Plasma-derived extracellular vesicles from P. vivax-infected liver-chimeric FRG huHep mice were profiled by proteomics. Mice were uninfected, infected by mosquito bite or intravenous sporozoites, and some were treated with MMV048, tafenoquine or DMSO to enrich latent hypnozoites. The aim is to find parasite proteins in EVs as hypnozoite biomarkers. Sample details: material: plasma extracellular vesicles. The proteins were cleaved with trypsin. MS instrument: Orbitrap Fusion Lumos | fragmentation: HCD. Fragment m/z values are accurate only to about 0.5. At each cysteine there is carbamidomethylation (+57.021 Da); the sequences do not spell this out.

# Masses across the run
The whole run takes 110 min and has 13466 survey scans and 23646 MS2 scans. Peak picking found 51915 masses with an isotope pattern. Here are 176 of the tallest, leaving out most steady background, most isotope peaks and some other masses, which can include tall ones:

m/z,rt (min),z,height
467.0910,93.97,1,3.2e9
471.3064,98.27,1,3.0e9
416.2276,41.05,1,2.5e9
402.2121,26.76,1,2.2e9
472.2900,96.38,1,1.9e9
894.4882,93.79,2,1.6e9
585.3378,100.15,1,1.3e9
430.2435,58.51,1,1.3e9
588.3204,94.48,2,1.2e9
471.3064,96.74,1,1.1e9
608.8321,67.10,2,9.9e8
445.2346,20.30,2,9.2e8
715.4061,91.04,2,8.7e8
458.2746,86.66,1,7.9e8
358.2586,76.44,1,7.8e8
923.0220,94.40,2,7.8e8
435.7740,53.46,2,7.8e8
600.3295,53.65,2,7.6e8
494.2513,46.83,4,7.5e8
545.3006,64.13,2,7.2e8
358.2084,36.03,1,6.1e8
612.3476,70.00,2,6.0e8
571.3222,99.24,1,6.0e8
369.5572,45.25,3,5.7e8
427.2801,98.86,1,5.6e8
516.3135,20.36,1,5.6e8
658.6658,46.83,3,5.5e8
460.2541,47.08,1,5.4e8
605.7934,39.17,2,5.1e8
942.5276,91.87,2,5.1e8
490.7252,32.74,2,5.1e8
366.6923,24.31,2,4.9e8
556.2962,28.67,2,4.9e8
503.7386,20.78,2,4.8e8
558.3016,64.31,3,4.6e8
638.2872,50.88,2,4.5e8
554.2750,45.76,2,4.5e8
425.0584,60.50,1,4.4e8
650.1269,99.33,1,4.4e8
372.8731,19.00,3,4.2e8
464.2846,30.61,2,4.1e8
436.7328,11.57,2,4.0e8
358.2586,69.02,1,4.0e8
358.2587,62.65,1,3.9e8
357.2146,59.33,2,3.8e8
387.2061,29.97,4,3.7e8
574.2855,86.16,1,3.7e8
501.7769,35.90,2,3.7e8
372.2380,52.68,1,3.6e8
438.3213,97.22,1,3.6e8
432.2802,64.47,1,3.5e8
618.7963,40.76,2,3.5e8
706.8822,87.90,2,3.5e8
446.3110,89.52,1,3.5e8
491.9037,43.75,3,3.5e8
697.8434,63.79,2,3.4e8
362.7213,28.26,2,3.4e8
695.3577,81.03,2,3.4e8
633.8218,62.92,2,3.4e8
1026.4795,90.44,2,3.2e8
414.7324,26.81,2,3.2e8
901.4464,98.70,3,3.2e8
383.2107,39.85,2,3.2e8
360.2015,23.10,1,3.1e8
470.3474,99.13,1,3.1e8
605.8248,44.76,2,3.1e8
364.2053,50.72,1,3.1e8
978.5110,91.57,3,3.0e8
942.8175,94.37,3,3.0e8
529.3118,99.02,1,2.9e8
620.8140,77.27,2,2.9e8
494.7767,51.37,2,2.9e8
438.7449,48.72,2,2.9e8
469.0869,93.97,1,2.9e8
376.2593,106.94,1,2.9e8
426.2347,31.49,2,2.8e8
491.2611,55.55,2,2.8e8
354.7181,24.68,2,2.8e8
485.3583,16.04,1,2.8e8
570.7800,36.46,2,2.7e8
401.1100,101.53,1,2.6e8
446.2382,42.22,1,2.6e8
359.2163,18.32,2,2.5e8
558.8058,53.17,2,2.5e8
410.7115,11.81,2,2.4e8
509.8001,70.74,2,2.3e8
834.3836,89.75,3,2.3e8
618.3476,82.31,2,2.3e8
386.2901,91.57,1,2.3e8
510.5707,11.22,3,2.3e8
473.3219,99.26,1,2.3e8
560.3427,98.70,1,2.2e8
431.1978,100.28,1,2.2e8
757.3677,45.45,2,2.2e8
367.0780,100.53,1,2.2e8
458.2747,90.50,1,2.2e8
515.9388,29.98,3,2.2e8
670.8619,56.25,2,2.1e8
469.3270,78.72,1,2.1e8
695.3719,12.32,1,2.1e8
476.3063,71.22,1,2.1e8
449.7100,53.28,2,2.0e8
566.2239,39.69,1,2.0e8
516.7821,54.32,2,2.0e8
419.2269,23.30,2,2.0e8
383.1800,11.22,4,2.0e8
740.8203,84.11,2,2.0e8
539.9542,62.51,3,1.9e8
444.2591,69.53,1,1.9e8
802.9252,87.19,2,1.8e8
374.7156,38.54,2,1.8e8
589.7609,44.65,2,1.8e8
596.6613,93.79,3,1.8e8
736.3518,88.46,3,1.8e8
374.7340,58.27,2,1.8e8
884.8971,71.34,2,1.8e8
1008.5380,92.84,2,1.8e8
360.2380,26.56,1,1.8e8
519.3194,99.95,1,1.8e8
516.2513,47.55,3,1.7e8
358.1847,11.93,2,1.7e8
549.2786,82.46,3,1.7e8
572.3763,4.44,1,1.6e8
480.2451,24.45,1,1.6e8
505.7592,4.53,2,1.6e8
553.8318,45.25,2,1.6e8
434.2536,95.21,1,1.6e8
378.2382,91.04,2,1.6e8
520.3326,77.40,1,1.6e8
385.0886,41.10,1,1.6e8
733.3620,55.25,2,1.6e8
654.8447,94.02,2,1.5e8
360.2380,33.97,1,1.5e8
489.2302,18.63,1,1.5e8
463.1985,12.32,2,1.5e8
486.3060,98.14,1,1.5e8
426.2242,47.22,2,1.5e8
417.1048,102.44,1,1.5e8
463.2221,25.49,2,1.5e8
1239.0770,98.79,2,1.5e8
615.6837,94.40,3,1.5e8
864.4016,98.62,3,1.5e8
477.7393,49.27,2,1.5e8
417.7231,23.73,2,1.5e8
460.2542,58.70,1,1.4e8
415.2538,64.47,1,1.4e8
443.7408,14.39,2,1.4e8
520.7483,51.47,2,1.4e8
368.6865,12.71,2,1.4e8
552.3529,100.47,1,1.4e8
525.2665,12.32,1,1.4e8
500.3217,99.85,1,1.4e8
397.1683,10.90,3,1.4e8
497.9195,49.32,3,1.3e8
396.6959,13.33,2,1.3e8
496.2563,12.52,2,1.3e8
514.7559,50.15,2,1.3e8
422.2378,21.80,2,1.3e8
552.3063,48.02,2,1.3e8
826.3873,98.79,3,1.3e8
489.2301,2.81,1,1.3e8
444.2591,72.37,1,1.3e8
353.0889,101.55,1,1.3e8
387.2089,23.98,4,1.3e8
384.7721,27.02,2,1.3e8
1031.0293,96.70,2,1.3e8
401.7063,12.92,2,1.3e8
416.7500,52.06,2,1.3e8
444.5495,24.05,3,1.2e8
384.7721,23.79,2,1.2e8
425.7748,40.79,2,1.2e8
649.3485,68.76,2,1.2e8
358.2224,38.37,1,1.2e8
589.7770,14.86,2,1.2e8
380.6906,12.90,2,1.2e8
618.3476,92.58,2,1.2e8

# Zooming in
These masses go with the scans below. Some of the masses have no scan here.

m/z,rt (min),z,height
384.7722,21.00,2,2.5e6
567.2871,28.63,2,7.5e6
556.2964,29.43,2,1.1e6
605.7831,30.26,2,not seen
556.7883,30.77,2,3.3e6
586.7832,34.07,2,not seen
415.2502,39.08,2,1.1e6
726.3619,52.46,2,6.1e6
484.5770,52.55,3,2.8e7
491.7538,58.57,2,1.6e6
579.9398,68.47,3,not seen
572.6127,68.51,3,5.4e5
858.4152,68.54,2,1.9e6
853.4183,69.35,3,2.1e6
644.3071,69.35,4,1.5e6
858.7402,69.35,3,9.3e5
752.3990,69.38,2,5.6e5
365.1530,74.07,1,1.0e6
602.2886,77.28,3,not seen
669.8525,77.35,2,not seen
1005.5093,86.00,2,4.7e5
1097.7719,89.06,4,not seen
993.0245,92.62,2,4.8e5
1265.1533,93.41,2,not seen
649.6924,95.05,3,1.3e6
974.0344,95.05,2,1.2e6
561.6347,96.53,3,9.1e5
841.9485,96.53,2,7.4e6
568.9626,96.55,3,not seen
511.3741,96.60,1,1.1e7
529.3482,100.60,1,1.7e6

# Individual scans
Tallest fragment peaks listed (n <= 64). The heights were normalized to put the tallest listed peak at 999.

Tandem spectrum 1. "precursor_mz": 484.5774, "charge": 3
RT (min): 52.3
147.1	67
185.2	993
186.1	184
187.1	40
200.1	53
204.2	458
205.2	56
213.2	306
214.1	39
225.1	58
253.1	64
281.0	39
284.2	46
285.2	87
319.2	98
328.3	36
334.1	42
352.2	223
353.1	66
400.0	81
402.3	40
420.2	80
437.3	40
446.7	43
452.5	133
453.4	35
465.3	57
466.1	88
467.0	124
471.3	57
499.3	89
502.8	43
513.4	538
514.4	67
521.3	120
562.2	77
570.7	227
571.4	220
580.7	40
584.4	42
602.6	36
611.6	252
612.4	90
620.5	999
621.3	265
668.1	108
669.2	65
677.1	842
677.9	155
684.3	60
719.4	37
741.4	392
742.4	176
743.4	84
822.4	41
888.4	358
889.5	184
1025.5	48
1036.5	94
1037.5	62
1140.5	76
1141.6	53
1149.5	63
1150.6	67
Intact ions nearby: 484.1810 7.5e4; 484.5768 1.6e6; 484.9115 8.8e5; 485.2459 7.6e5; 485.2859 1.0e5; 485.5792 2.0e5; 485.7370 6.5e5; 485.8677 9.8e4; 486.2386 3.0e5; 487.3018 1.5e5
Interpretation: VLVDHFGYTTDGK 0.99
Ion assignments:
620.5 → y11 2+
185.2 → a2
677.1 → y12 2+
513.4 → y9 2+
204.2 → y2
741.4 → y7
888.4 → y8
213.2 → b2
570.7 → y10 2+
889.5 → y8 M+1
742.4 → y7 M+1
521.3 → y5
668.1 → y12-H2O 2+
319.2 → y3
466.1 → b8 2+
420.2 → y4
1140.5 → y10
147.1 → y1
684.3 → y6
1141.6 → y10 M+1
1025.5 → y9

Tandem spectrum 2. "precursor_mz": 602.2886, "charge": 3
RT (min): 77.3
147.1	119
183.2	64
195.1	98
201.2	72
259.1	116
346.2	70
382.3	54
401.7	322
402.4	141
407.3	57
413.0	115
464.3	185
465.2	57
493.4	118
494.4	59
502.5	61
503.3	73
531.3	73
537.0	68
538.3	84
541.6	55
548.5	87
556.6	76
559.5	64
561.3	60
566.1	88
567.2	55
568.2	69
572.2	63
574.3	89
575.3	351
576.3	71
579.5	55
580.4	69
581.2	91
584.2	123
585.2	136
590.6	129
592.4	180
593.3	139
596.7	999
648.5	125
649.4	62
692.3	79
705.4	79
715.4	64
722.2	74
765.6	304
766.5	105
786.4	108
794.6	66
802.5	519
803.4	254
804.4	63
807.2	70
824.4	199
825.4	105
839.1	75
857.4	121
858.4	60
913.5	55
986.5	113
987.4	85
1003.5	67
Interpretation: no peptide assigned

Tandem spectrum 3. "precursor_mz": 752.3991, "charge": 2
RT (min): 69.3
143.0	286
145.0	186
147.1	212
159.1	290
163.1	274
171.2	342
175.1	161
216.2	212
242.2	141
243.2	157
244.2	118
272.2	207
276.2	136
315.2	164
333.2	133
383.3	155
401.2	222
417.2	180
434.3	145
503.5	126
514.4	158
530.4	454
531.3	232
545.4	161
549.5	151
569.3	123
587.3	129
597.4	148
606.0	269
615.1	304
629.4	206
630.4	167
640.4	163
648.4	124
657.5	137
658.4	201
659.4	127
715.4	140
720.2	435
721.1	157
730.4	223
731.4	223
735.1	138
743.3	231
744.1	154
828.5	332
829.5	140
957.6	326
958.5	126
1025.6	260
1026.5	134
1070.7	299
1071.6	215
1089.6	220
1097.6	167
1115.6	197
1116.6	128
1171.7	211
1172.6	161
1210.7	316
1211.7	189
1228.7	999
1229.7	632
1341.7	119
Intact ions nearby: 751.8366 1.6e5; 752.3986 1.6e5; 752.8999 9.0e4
Interpretation: IKEEGTGIELTGIGS 0.99
Ion assignments:
1228.7 → b12
1229.7 → b12 M+1
828.5 → b8
957.6 → b9
1210.7 → b12-H2O
615.1 → b12 2+
1070.7 → b10
163.1 → y2
743.3 → prec-H2O 2+
1071.6 → b10 M+1
1171.7 → b11
658.4 → b6
1115.6 → y12-H2O
145.0 → y2-H2O
417.2 → y5-NH3
315.2 → y4-H2O
640.4 → b6-H2O
1172.6 → b11 M+1
434.3 → y5
242.2 → b2
715.4 → b7
829.5 → b8 M+1
276.2 → y3
333.2 → y4
1116.6 → y12-H2O M+1
958.5 → b9 M+1
1341.7 → b13

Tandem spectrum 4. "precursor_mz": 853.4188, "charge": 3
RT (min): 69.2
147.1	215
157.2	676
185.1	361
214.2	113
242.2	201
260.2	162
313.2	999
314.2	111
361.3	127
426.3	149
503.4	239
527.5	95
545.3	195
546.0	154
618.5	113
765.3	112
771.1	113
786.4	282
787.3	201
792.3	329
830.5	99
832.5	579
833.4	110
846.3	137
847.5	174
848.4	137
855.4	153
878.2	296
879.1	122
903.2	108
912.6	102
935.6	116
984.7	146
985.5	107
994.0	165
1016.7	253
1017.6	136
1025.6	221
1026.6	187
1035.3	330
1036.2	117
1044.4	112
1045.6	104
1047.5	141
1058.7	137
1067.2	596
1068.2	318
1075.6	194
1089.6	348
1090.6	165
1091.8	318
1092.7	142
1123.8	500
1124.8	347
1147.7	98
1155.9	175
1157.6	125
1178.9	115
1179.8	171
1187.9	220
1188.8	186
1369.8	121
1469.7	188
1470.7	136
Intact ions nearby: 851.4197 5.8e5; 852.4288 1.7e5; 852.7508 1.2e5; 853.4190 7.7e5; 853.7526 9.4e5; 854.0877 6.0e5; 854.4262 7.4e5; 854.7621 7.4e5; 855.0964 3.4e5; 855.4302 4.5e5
Interpretation: AIQLTYNPDESSKPNM(+15.99)IDAATLK and a sodium ion in place of a proton (+21.982 Da), position not fixed by the fragments 0.85; else AIQLTYNPDESSKP(+15.99)NMIDAATLK, carrying a sodium ion in place of a proton (+21.982 Da) at an undetermined site 0.05
The doubt is over which residue is modified.
Ion assignments, assuming the first:
313.2 → b3
157.2 → a2
1067.2 → y19 2+
1123.8 → y20 2+
185.1 → b2
1089.6 → y10
792.3 → y21 3+
878.2 → y16 2+
786.4 → b7-H2O
1016.7 → y18 2+
503.4 → y5
1187.9 → y21 2+
147.1 → y1
242.2 → y2-H2O
545.3 → y10 2+
1469.7 → b13
847.5 → prec-H2O 3+
1090.6 → y10 M+1
260.2 → y2
426.3 → b4
1470.7 → b13 M+1
361.3 → y3
618.5 → y6
527.5 → b5

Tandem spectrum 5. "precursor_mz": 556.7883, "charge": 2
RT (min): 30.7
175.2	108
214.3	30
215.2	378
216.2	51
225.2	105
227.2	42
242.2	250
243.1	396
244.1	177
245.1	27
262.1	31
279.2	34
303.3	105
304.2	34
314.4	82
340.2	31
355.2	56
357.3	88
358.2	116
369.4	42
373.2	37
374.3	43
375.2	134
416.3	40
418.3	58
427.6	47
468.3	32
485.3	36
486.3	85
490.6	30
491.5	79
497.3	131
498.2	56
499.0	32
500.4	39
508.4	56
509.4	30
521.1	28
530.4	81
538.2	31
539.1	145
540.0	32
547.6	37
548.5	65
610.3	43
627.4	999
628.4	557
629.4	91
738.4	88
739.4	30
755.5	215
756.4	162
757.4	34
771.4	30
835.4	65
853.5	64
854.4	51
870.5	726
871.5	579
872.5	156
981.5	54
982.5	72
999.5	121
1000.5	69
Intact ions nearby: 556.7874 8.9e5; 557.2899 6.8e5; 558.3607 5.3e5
Interpretation: LQDQ(+0.98)PNIQR 0.90; else LQDQPN(+0.98)IQR 0.05
The doubt is over which residue is modified.
Ion assignments, assuming the first:
627.4 → y5
871.5 → y7
242.2 → b2
756.4 → y6
872.5 → y7 M+1
999.5 → y8
175.2 → y1
225.2 → b2-NH3
303.3 → y2
357.3 → b3
738.4 → y6-H2O
486.3 → b4
314.4 → y5 2+
530.4 → y4
982.5 → y8-NH3
1000.5 → y8 M+1
853.5 → y7-H2O
981.5 → y8-H2O
610.3 → y5-NH3
416.3 → y3
500.4 → y8 2+
757.4 → y6 M+1
468.3 → b4-H2O
340.2 → b3-NH3
214.3 → a2

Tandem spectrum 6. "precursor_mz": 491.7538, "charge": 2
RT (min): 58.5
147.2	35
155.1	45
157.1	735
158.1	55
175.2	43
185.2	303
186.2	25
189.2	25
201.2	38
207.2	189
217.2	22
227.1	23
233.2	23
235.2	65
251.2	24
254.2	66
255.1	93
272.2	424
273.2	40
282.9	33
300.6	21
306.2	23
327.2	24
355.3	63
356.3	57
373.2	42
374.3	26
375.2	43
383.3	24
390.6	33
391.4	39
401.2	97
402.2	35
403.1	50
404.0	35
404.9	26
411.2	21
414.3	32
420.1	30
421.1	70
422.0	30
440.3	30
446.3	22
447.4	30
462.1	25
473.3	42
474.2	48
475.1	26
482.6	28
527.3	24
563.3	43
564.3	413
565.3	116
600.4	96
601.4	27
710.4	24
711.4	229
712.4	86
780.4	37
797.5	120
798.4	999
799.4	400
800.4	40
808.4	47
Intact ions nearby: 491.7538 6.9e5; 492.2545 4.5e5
Interpretation: ALSFYQ(+0.98)PR 0.85
Ion assignments:
798.4 → y6
157.1 → a2
272.2 → y2 or b3
564.3 → y4
799.4 → y6 M+1
185.2 → b2
711.4 → y5 or b6
565.3 → y4 M+1
401.2 → y3
255.1 → y2-NH3 or b3-NH3
808.4 → b7
175.2 → y1
402.2 → y3 M+1
383.3 → y3-H2O

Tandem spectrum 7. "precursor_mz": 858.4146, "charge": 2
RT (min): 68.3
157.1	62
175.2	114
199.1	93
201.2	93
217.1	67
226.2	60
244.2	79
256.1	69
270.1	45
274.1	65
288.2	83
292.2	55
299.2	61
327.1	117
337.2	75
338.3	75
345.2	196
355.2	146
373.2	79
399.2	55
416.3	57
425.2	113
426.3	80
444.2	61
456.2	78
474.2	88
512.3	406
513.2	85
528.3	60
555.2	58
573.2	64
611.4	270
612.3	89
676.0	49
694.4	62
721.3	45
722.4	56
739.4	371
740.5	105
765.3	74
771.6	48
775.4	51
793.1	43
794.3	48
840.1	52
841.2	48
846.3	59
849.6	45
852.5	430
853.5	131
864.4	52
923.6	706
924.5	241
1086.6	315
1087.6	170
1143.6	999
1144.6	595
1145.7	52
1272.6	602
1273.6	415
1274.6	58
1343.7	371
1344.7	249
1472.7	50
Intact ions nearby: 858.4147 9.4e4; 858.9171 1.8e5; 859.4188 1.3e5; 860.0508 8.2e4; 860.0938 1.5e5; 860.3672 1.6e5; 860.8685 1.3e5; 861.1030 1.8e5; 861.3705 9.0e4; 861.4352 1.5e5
Interpretation: VGSEAEGYALQVSSYR 0.99
Ion assignments:
1143.6 → y10
923.6 → y8
1272.6 → y11
1144.6 → y10 M+1
852.5 → y7
1273.6 → y11 M+1
512.3 → y4
739.4 → y6
1343.7 → y12
1086.6 → y9
611.4 → y5
1344.7 → y12 M+1
924.5 → y8 M+1
345.2 → a4
355.2 → b4-H2O
853.5 → y7 M+1
175.2 → y1
425.2 → y3
740.5 → y6 M+1
513.2 → y4 M+1
373.2 → b4
244.2 → b3
338.3 → y2
765.3 → a8
573.2 → b6
444.2 → b5
226.2 → b3-H2O
846.3 → b9-H2O
555.2 → b6-H2O
416.3 → a5
722.4 → y6-NH3
864.4 → b9
775.4 → b8-H2O
1472.7 → y13
849.6 → prec-H2O 2+
721.3 → y6-H2O

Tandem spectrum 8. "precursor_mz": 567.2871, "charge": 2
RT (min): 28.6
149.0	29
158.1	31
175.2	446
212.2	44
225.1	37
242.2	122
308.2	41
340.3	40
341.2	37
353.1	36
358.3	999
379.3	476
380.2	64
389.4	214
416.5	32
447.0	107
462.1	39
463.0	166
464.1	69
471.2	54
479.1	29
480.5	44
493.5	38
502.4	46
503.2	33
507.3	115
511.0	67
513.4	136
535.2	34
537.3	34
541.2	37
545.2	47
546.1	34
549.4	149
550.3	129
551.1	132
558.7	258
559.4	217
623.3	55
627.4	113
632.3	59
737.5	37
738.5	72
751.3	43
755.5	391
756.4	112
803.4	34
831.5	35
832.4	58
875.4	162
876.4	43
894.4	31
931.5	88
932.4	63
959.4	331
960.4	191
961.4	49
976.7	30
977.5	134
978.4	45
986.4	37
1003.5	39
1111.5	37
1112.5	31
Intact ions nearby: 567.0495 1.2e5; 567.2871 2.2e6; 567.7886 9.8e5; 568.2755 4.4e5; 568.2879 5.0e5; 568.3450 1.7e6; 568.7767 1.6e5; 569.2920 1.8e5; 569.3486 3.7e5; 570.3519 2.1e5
Relative to scan 5, this peptide measures about 21.00 Da heavier. Recurring here: scan 5's b2, y1 and y5. Shifted by that mass: scan 5's b4 to 507.3.
Interpretation: LQDQPNIQR with a sodium ion in place of a proton (+21.982 Da) (unlocalised) 0.90
Ion assignments:
379.3 → b3
175.2 → y1
755.5 → y6
959.4 → b8
960.4 → b8 M+1
875.4 → y7-NH3
513.4 → y4-NH3
242.2 → b2
507.3 → b4
627.4 → y5
756.4 → y6 M+1
447.0 → y7 2+
931.5 → a8
738.5 → y6-NH3
380.2 → b3 M+1
876.4 → y7-NH3 M+1
1003.5 → y8-NH3
225.1 → b2-NH3
737.5 → y6-H2O
831.5 → b7
803.4 → a7
158.1 → y1-NH3

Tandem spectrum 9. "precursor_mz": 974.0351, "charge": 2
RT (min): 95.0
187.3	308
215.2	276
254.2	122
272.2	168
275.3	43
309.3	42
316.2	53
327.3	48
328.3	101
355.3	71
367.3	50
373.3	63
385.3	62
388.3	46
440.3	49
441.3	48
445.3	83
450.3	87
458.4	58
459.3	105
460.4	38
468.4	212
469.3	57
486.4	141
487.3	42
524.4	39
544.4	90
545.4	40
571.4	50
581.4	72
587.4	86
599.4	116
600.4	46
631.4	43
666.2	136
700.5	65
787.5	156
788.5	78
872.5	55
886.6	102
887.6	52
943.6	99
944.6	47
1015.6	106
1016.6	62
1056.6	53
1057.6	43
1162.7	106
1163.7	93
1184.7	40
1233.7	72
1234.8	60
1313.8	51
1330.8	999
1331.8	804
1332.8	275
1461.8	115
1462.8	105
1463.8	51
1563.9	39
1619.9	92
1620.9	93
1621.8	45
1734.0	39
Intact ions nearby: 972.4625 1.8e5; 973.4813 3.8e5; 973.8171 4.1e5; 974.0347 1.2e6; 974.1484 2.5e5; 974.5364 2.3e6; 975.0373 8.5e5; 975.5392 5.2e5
Interpretation: TILGTMPAFEVSLQALQK 0.99
Ion assignments:
1330.8 → y12
1331.8 → y12 M+1
187.3 → a2
215.2 → b2
468.4 → b5-H2O
787.5 → y7
486.4 → b5
666.2 → y12 2+
599.4 → b6-H2O
1461.8 → y13
1162.7 → y10
1015.6 → y9
459.3 → y4
1462.8 → y13 M+1
886.6 → y8
328.3 → b3
1163.7 → y10 M+1
1620.9 → y15 M+1
1619.9 → y15
587.4 → y5
788.5 → y7 M+1
1233.7 → y11
700.5 → y6
1016.6 → y9 M+1
385.3 → b4
1234.8 → y11 M+1
458.4 → a5
887.6 → y8 M+1
1313.8 → y12-NH3
367.3 → b4-H2O
388.3 → y3
275.3 → y2
487.3 → b5 M+1
460.4 → y4 M+1

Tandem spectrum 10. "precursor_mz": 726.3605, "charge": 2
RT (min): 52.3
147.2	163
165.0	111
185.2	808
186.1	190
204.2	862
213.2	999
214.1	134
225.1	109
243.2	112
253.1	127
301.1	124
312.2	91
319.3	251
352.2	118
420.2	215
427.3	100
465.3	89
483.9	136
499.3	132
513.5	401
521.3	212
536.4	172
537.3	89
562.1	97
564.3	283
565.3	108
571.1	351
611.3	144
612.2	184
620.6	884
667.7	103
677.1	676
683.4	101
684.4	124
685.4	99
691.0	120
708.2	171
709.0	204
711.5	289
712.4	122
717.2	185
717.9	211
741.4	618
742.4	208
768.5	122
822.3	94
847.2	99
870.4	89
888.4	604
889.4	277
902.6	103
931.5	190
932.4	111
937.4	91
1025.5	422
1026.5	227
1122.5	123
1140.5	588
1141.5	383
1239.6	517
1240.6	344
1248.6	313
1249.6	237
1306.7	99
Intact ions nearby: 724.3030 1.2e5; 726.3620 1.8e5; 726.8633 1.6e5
The same neutral mass as scan 1, at another charge and at about the same time. The peaks in common include that scan's y7, y8, y9, y9 2+, y10, y10 2+, y11 2+ and y12 2+.
Interpretation: VLVDHFGYTTDGK 0.99
Ion assignments:
213.2 → b2
620.6 → y11 2+
204.2 → y2
185.2 → a2
677.1 → y12 2+
741.4 → y7
888.4 → y8
1140.5 → y10
1239.6 → y11
1025.5 → y9
513.5 → y9 2+
1141.5 → y10 M+1
571.1 → y10 2+
1240.6 → y11 M+1
1248.6 → b11
711.5 → b6
564.3 → b5
889.4 → y8 M+1
319.3 → y3
1249.6 → b11 M+1
1026.5 → y9 M+1
420.2 → y4
521.3 → y5
742.4 → y7 M+1
931.5 → b8
536.4 → a5
147.2 → y1
684.4 → y6
1122.5 → y10-H2O
712.4 → b6 M+1
768.5 → b7
932.4 → b8 M+1
565.3 → b5 M+1
683.4 → a6
427.3 → b4
312.2 → b3
870.4 → y8-H2O

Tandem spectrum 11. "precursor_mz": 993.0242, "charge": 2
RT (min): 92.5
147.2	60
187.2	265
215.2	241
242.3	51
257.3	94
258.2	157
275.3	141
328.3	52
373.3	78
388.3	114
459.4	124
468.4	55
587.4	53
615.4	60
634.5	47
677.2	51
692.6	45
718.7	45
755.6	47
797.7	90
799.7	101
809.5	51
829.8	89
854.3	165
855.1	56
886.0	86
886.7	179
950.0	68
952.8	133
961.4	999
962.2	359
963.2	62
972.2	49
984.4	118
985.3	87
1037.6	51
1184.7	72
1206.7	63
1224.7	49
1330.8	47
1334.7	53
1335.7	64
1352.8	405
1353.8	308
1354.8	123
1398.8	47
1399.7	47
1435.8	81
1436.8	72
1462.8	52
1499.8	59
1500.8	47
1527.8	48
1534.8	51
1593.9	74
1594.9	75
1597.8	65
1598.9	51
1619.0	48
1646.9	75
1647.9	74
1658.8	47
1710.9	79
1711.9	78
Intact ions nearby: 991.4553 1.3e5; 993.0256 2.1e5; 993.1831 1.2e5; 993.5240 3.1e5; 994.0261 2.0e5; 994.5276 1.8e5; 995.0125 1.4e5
Compared with scan 9, this peptide measures about 37.98 Da heavier. Shared peaks include scan 9's b2, b3, y2, y3, y4, y5 and y8. Shifted by that mass: that scan's y13 to 1499.8.
Interpretation: TILGTM(+15.99)PAFEVSLQALQK with a sodium ion in place of a proton (+21.982 Da); the site is not settled 0.90
Ion assignments:
1352.8 → y12
1353.8 → y12 M+1
187.2 → a2
215.2 → b2
886.7 → y8
258.2 → y2-NH3
275.3 → y2
459.4 → y4
984.4 → prec-H2O 2+
388.3 → y3
257.3 → y2-H2O
829.8 → y15 2+
886.0 → y16 2+
1710.9 → b16
1711.9 → b16 M+1
1184.7 → y10
1597.8 → b15
1335.7 → y12-NH3
147.2 → y1
615.4 → b6-H2O
1499.8 → y13
468.4 → b5-H2O
587.4 → y5
1334.7 → y12-H2O
328.3 → b3
1037.6 → y9
1598.9 → b15 M+1
1398.8 → b13
1500.8 → y13 M+1
1399.7 → b13 M+1

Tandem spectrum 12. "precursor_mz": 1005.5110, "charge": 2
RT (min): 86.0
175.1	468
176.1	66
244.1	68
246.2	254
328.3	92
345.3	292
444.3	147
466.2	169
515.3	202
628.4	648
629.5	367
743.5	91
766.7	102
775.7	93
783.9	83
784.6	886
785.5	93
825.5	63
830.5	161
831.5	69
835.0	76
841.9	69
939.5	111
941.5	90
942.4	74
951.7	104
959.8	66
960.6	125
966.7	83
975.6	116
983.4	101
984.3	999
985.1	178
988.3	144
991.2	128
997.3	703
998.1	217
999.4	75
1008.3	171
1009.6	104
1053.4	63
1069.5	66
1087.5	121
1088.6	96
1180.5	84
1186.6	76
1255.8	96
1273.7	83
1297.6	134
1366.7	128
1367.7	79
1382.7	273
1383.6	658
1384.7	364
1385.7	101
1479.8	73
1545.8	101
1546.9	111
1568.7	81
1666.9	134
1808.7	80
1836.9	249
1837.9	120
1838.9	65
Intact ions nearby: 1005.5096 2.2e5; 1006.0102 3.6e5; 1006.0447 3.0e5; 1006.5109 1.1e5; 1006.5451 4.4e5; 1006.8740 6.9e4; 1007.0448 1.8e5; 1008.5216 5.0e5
Interpretation: no peptide assigned

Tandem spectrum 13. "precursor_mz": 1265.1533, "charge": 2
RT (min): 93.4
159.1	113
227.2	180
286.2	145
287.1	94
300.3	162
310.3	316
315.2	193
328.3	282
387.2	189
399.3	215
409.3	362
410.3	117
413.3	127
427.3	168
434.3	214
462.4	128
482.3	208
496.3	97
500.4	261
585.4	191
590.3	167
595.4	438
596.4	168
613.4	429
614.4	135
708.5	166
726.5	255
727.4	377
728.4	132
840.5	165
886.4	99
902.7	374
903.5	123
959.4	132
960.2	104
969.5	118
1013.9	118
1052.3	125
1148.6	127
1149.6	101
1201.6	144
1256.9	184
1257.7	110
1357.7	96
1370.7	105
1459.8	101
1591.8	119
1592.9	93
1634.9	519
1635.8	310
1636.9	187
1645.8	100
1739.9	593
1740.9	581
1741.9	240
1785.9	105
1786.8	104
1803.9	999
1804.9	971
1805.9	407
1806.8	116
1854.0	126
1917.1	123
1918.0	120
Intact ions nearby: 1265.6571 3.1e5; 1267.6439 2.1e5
Interpretation: LLTVWLPDSM(+15.99)TTWEIHGVSLSK 0.95
Ion assignments:
1803.9 → y16
1804.9 → y16 M+1
595.4 → b5-H2O
613.4 → b5
727.4 → y7
902.7 → y16 2+
409.3 → b4-H2O
310.3 → b3-H2O
328.3 → b3
726.5 → b6
399.3 → a4
434.3 → y4
585.4 → a5
227.2 → b2
596.4 → b5-H2O M+1
427.3 → b4
590.3 → y6
708.5 → b6-H2O
840.5 → y8
300.3 → a3
614.4 → b5 M+1
728.4 → y7 M+1
1148.6 → b20 2+
1052.3 → y18 2+
1917.1 → y17
1918.0 → y17 M+1
1591.8 → y14
969.5 → y9
410.3 → b4-H2O M+1
159.1 → imm(W)
1785.9 → y16-H2O
1357.7 → y12
1592.9 → y14 M+1

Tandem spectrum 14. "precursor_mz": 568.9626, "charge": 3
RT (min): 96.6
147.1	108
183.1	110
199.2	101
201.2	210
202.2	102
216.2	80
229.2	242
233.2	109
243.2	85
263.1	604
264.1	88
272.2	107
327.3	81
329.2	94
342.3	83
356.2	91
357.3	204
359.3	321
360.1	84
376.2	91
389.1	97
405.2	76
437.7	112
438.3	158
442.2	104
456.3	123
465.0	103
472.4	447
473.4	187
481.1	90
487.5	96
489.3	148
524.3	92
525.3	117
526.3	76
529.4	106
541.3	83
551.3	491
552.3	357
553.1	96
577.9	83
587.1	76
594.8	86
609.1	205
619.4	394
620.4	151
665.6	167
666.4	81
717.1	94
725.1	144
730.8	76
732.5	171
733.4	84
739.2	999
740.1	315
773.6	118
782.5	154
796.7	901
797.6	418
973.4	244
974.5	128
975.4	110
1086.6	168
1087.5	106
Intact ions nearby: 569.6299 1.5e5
Interpretation: no confident match

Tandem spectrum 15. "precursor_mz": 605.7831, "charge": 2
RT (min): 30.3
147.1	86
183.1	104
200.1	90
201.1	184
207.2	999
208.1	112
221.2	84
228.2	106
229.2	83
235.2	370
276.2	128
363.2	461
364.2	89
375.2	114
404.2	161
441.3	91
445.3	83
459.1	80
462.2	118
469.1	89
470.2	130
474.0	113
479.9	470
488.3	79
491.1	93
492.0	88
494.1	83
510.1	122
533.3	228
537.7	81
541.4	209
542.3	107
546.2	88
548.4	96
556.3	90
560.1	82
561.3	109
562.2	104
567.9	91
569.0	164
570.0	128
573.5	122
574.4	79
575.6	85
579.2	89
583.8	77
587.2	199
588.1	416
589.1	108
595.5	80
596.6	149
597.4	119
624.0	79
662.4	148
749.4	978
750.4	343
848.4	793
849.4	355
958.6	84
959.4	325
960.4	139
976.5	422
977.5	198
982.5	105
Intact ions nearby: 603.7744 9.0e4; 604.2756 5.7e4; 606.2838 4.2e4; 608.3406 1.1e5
Interpretation: SFQVSEEQEK 0.99
Ion assignments:
207.2 → a2
749.4 → y6
848.4 → y7
479.9 → y8-H2O 2+
363.2 → b3
976.5 → y8
235.2 → b2
849.4 → y7 M+1
750.4 → y6 M+1
959.4 → y8-NH3
533.3 → y4
977.5 → y8 M+1
404.2 → y3
662.4 → y5
960.4 → y8-NH3 M+1
276.2 → y2
462.2 → b4
375.2 → y6 2+
364.2 → b3 M+1
147.1 → y1

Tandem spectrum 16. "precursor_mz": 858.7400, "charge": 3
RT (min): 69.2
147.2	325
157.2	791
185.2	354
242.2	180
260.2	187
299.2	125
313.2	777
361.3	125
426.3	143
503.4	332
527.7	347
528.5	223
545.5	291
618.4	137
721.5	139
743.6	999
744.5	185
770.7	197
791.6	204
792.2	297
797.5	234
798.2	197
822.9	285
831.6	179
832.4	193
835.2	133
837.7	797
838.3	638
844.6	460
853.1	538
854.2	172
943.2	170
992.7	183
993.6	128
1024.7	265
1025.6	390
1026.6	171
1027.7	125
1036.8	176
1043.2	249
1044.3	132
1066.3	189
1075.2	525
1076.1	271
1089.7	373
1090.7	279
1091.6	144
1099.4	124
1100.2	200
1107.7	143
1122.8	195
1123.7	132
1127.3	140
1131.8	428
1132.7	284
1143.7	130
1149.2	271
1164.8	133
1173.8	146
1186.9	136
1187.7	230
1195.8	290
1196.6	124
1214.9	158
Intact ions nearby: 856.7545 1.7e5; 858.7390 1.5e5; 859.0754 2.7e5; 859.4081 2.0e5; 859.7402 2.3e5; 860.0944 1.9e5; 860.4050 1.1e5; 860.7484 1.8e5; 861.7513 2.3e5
Relative to scan 4, this peptide measures about 15.96 Da heavier. Shared peaks include scan 4's b4, y1, y2, y3, y5, y6, y10 and y10 2+. Shifted by that mass, divided by the ion's charge: scan 4's y18 2+ to 1024.7, y19 2+ to 1075.2, y20 2+ to 1131.8, y21 2+ to 1195.8, y21 3+ to 797.5.
Interpretation: AIQLTYNPDESSKPNM(+15.99)IDAATLK and a calcium ion in place of two protons (+37.947 Da), position not fixed by the fragments 0.90
Ion assignments:
743.6 → b13 2+
837.7 → y15 2+
157.2 → a2
313.2 → b3
853.1 → prec-H2O 3+
1075.2 → y19 2+
1131.8 → y20 2+
1089.7 → y10
185.2 → b2
503.4 → y5
147.2 → y1
792.2 → b14 2+
545.5 → y10 2+
1195.8 → y21 2+
1090.7 → y10 M+1
1149.2 → b21-H2O 2+
1024.7 → y18 2+
797.5 → y21 3+
260.2 → y2
992.7 → y9
242.2 → y2-H2O
1036.8 → b18 2+
943.2 → y17 2+
1214.9 → b22 2+
426.3 → b4
1107.7 → b20 2+
618.4 → y6
993.6 → y9 M+1
361.3 → y3

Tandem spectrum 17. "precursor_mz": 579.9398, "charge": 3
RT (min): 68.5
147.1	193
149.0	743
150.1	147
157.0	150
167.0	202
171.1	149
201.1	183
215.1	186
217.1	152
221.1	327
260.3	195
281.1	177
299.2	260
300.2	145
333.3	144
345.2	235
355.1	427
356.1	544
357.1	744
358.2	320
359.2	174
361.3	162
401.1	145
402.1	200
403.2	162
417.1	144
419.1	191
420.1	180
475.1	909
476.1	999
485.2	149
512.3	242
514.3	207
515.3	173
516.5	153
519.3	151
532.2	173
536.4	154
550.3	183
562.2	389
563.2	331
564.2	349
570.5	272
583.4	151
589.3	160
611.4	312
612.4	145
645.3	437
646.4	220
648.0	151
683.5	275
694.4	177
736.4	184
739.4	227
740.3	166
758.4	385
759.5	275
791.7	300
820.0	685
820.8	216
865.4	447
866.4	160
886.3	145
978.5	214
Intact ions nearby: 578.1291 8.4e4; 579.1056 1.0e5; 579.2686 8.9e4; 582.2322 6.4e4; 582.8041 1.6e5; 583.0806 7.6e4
Against scan 7, the neutral mass is about 21.98 Da heavier. Recurring here: that scan's y4, y5 and y6. Shifted by that mass: scan 7's b9 to 886.3.
Interpretation: VGSEAEGYALQVSSYR and a sodium ion in place of a proton (+21.982 Da), position not fixed by the fragments 0.90
Ion assignments:
820.0 → y15 2+
355.1 → b4-H2O
564.2 → b11 2+
611.4 → y5
791.7 → y14 2+
683.5 → y12 2+
512.3 → y4
739.4 → y6
648.0 → y11 2+
157.0 → b2 or y1-H2O
612.4 → y5 M+1
886.3 → b9

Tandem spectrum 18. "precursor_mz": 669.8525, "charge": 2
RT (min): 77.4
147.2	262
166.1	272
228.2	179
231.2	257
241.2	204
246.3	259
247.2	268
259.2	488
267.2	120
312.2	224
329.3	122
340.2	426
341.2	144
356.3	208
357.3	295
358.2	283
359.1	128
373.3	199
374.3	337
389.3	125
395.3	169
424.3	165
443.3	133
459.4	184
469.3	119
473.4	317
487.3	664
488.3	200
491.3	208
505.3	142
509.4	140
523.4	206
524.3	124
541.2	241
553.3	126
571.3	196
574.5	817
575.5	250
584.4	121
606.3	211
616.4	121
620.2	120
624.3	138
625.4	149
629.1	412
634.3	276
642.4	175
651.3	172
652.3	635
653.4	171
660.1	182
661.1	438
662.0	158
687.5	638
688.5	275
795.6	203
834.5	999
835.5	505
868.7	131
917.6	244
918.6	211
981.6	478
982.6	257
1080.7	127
Interpretation: EEVM(+15.99)FLTVQVK 0.99
Ion assignments:
834.5 → y7
574.5 → y5
487.3 → b4-H2O
687.5 → y6
652.3 → b5
835.5 → y7 M+1
259.2 → b2
981.6 → y8
661.1 → prec-H2O 2+
340.2 → b3-H2O
374.3 → y3
473.4 → y4
357.3 → y3-NH3
634.3 → b5-H2O
688.5 → y6 M+1
147.2 → y1
246.3 → y2
231.2 → a2
982.6 → y8 M+1
575.5 → y5 M+1
356.3 → y3-H2O
491.3 → y8 2+
241.2 → b2-H2O
488.3 → b4-H2O M+1
653.4 → b5 M+1
505.3 → b4
1080.7 → y9

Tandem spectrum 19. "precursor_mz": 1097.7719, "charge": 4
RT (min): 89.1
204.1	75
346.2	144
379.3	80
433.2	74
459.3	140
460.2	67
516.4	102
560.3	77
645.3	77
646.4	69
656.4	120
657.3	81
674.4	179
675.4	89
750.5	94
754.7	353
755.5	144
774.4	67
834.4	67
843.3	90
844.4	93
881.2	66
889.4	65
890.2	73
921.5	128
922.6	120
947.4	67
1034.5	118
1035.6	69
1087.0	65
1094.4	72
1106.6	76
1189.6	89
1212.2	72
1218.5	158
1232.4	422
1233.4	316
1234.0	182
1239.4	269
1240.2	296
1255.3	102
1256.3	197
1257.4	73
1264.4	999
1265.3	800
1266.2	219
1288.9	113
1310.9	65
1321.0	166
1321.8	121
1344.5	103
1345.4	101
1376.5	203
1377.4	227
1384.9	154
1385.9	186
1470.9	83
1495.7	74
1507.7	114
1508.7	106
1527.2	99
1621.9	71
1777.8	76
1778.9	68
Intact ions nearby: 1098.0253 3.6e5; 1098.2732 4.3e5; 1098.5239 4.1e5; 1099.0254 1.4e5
Interpretation: TPFITNPGYDTENGIQLPGTTHQQPSVGQQM(+15.99)IFEEHGFR 0.90
Ion assignments:
1264.4 → y22 2+
754.7 → b14 2+
674.4 → b6
1321.0 → y23 2+
1384.9 → y24 2+
346.2 → b3
459.3 → b4
921.5 → y7
656.4 → b6-H2O
1034.5 → y8
1507.7 → b14
1508.7 → b14 M+1
516.4 → y4
1255.3 → y22-H2O 2+
1527.2 → y27 2+
843.3 → y22 3+
675.4 → b6 M+1
1189.6 → b11-H2O
379.3 → y3
560.3 → b5
645.3 → y5
1777.8 → y15
1106.6 → b10
1035.6 → y8 M+1
1778.9 → y15 M+1
774.4 → y6
1310.9 → y35 3+
889.4 → y15 2+

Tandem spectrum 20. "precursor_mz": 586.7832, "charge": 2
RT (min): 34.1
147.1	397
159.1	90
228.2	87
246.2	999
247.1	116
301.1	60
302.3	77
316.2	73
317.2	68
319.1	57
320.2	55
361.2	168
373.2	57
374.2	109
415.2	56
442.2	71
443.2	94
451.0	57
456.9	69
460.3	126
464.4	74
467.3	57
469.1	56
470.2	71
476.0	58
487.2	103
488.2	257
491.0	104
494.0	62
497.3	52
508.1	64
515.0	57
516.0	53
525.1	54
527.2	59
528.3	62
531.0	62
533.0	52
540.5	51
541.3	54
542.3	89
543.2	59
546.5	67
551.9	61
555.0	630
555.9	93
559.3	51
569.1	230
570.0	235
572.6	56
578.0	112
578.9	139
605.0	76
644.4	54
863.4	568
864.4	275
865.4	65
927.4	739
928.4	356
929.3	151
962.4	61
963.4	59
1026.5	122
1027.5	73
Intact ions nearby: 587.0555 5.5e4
Interpretation: not identified

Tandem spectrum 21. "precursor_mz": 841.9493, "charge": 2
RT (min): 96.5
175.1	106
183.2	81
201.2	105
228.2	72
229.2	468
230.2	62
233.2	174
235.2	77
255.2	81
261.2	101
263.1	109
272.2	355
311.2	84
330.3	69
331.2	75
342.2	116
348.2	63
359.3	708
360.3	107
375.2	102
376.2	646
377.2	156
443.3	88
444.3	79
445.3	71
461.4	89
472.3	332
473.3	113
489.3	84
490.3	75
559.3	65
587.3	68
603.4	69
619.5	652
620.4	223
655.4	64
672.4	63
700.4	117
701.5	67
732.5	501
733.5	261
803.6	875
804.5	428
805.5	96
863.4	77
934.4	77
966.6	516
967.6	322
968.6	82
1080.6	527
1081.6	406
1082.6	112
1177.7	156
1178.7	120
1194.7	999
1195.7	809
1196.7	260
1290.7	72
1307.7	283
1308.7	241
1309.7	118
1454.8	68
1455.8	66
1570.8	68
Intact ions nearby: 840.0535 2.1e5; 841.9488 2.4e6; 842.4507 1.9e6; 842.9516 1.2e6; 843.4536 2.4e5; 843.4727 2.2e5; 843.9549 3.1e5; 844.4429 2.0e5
Interpretation: IDFLNNYALFLSPR 0.99
Ion assignments:
1194.7 → y10
803.6 → y7
1195.7 → y10 M+1
359.3 → y3
619.5 → y5
376.2 → b3
1080.6 → y9
966.6 → y8
732.5 → y6
229.2 → b2
804.5 → y7 M+1
1081.6 → y9 M+1
272.2 → y2
472.3 → y4
967.6 → y8 M+1
1307.7 → y11
733.5 → y6 M+1
1308.7 → y11 M+1
620.4 → y5 M+1
377.2 → b3 M+1
1177.7 → y10-NH3
1178.7 → y10-NH3 M+1
700.4 → b6-NH3
342.2 → y3-NH3
473.3 → y4 M+1
360.3 → y3 M+1
175.1 → y1
201.2 → a2
461.4 → a4
489.3 → b4
255.2 → y2-NH3
934.4 → b8-NH3
863.4 → b7-NH3
1290.7 → y11-NH3
603.4 → b5
1454.8 → y12
701.5 → b6-NH3 M+1
1455.8 → y12 M+1
348.2 → a3

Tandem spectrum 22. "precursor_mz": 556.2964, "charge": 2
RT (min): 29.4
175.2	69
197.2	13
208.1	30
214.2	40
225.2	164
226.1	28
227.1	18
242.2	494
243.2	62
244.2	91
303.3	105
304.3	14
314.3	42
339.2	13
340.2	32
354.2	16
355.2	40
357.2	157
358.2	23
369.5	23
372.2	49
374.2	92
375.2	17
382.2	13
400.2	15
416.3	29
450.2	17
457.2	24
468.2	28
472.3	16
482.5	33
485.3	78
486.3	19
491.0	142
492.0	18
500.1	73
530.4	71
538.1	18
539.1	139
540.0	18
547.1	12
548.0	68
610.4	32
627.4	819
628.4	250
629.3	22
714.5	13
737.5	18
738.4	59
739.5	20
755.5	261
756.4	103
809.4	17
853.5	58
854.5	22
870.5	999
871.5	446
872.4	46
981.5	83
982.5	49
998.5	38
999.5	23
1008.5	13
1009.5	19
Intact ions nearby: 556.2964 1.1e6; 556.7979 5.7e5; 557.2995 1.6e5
Against scan 5, this peptide measures about 0.98 Da lighter. Shared peaks include scan 5's b2, b3, y1, y2, y3, y4, y5 and y5 2+.
Interpretation: LQDQPNIQR 0.99
Ion assignments:
870.5 → y7
627.4 → y5
242.2 → b2
871.5 → y7 M+1
755.5 → y6
628.4 → y5 M+1
225.2 → b2-NH3
357.2 → b3
491.0 → y8-H2O 2+
303.3 → y2
756.4 → y6 M+1
981.5 → y8-NH3
485.3 → b4
530.4 → y4
175.2 → y1
738.4 → y6-NH3
853.5 → y7-NH3
982.5 → y8-NH3 M+1
314.3 → y5 2+
214.2 → a2
998.5 → y8
340.2 → b3-NH3
610.4 → y5-NH3
416.3 → y3
468.2 → b4-NH3
457.2 → a4
999.5 → y8 M+1
358.2 → b3 M+1
854.5 → y7-NH3 M+1
739.5 → y6-NH3 M+1
486.3 → b4 M+1
809.4 → b7

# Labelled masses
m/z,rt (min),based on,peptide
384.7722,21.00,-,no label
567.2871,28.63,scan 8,LQDQPNIQR + a sodium ion in place of a proton (+21.982 Da) (site open)
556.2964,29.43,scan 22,LQDQPNIQR
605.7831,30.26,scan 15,SFQVSEEQEK
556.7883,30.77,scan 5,LQDQ(+0.98)PNIQR (site uncertain)
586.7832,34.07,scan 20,no label
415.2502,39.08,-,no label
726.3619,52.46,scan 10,VLVDHFGYTTDGK
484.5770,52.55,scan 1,VLVDHFGYTTDGK
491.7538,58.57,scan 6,ALSFYQ(+0.98)PR
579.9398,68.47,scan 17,"VGSEAEGYALQVSSYR and a sodium ion in place of a proton (+21.982 Da), position not fixed by the fragments"
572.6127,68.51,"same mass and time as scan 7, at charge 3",VGSEAEGYALQVSSYR
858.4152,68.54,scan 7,VGSEAEGYALQVSSYR
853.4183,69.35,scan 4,AIQLTYNPDESSKPNM(+15.99)IDAATLK with a sodium ion in place of a proton (+21.982 Da) (unlocalised) (site uncertain)
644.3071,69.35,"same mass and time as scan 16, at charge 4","AIQLTYNPDESSKPNM(+15.99)IDAATLK plus a calcium ion in place of two protons (+37.947 Da), site not determined"
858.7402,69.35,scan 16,AIQLTYNPDESSKPNM(+15.99)IDAATLK with a calcium ion in place of two protons (+37.947 Da) (unlocalised)
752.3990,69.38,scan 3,IKEEGTGIELTGIGS
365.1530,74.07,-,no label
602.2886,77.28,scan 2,no label
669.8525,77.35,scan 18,EEVM(+15.99)FLTVQVK
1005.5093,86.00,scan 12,no label
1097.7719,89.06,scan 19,TPFITNPGYDTENGIQLPGTTHQQPSVGQQM(+15.99)IFEEHGFR
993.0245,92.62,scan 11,TILGTM(+15.99)PAFEVSLQALQK with a sodium ion in place of a proton (+21.982 Da) (unlocalised)
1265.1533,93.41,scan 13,LLTVWLPDSM(+15.99)TTWEIHGVSLSK
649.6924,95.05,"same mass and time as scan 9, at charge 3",TILGTMPAFEVSLQALQK
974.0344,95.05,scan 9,TILGTMPAFEVSLQALQK
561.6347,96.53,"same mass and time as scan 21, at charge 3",IDFLNNYALFLSPR
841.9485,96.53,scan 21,IDFLNNYALFLSPR
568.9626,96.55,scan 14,no label
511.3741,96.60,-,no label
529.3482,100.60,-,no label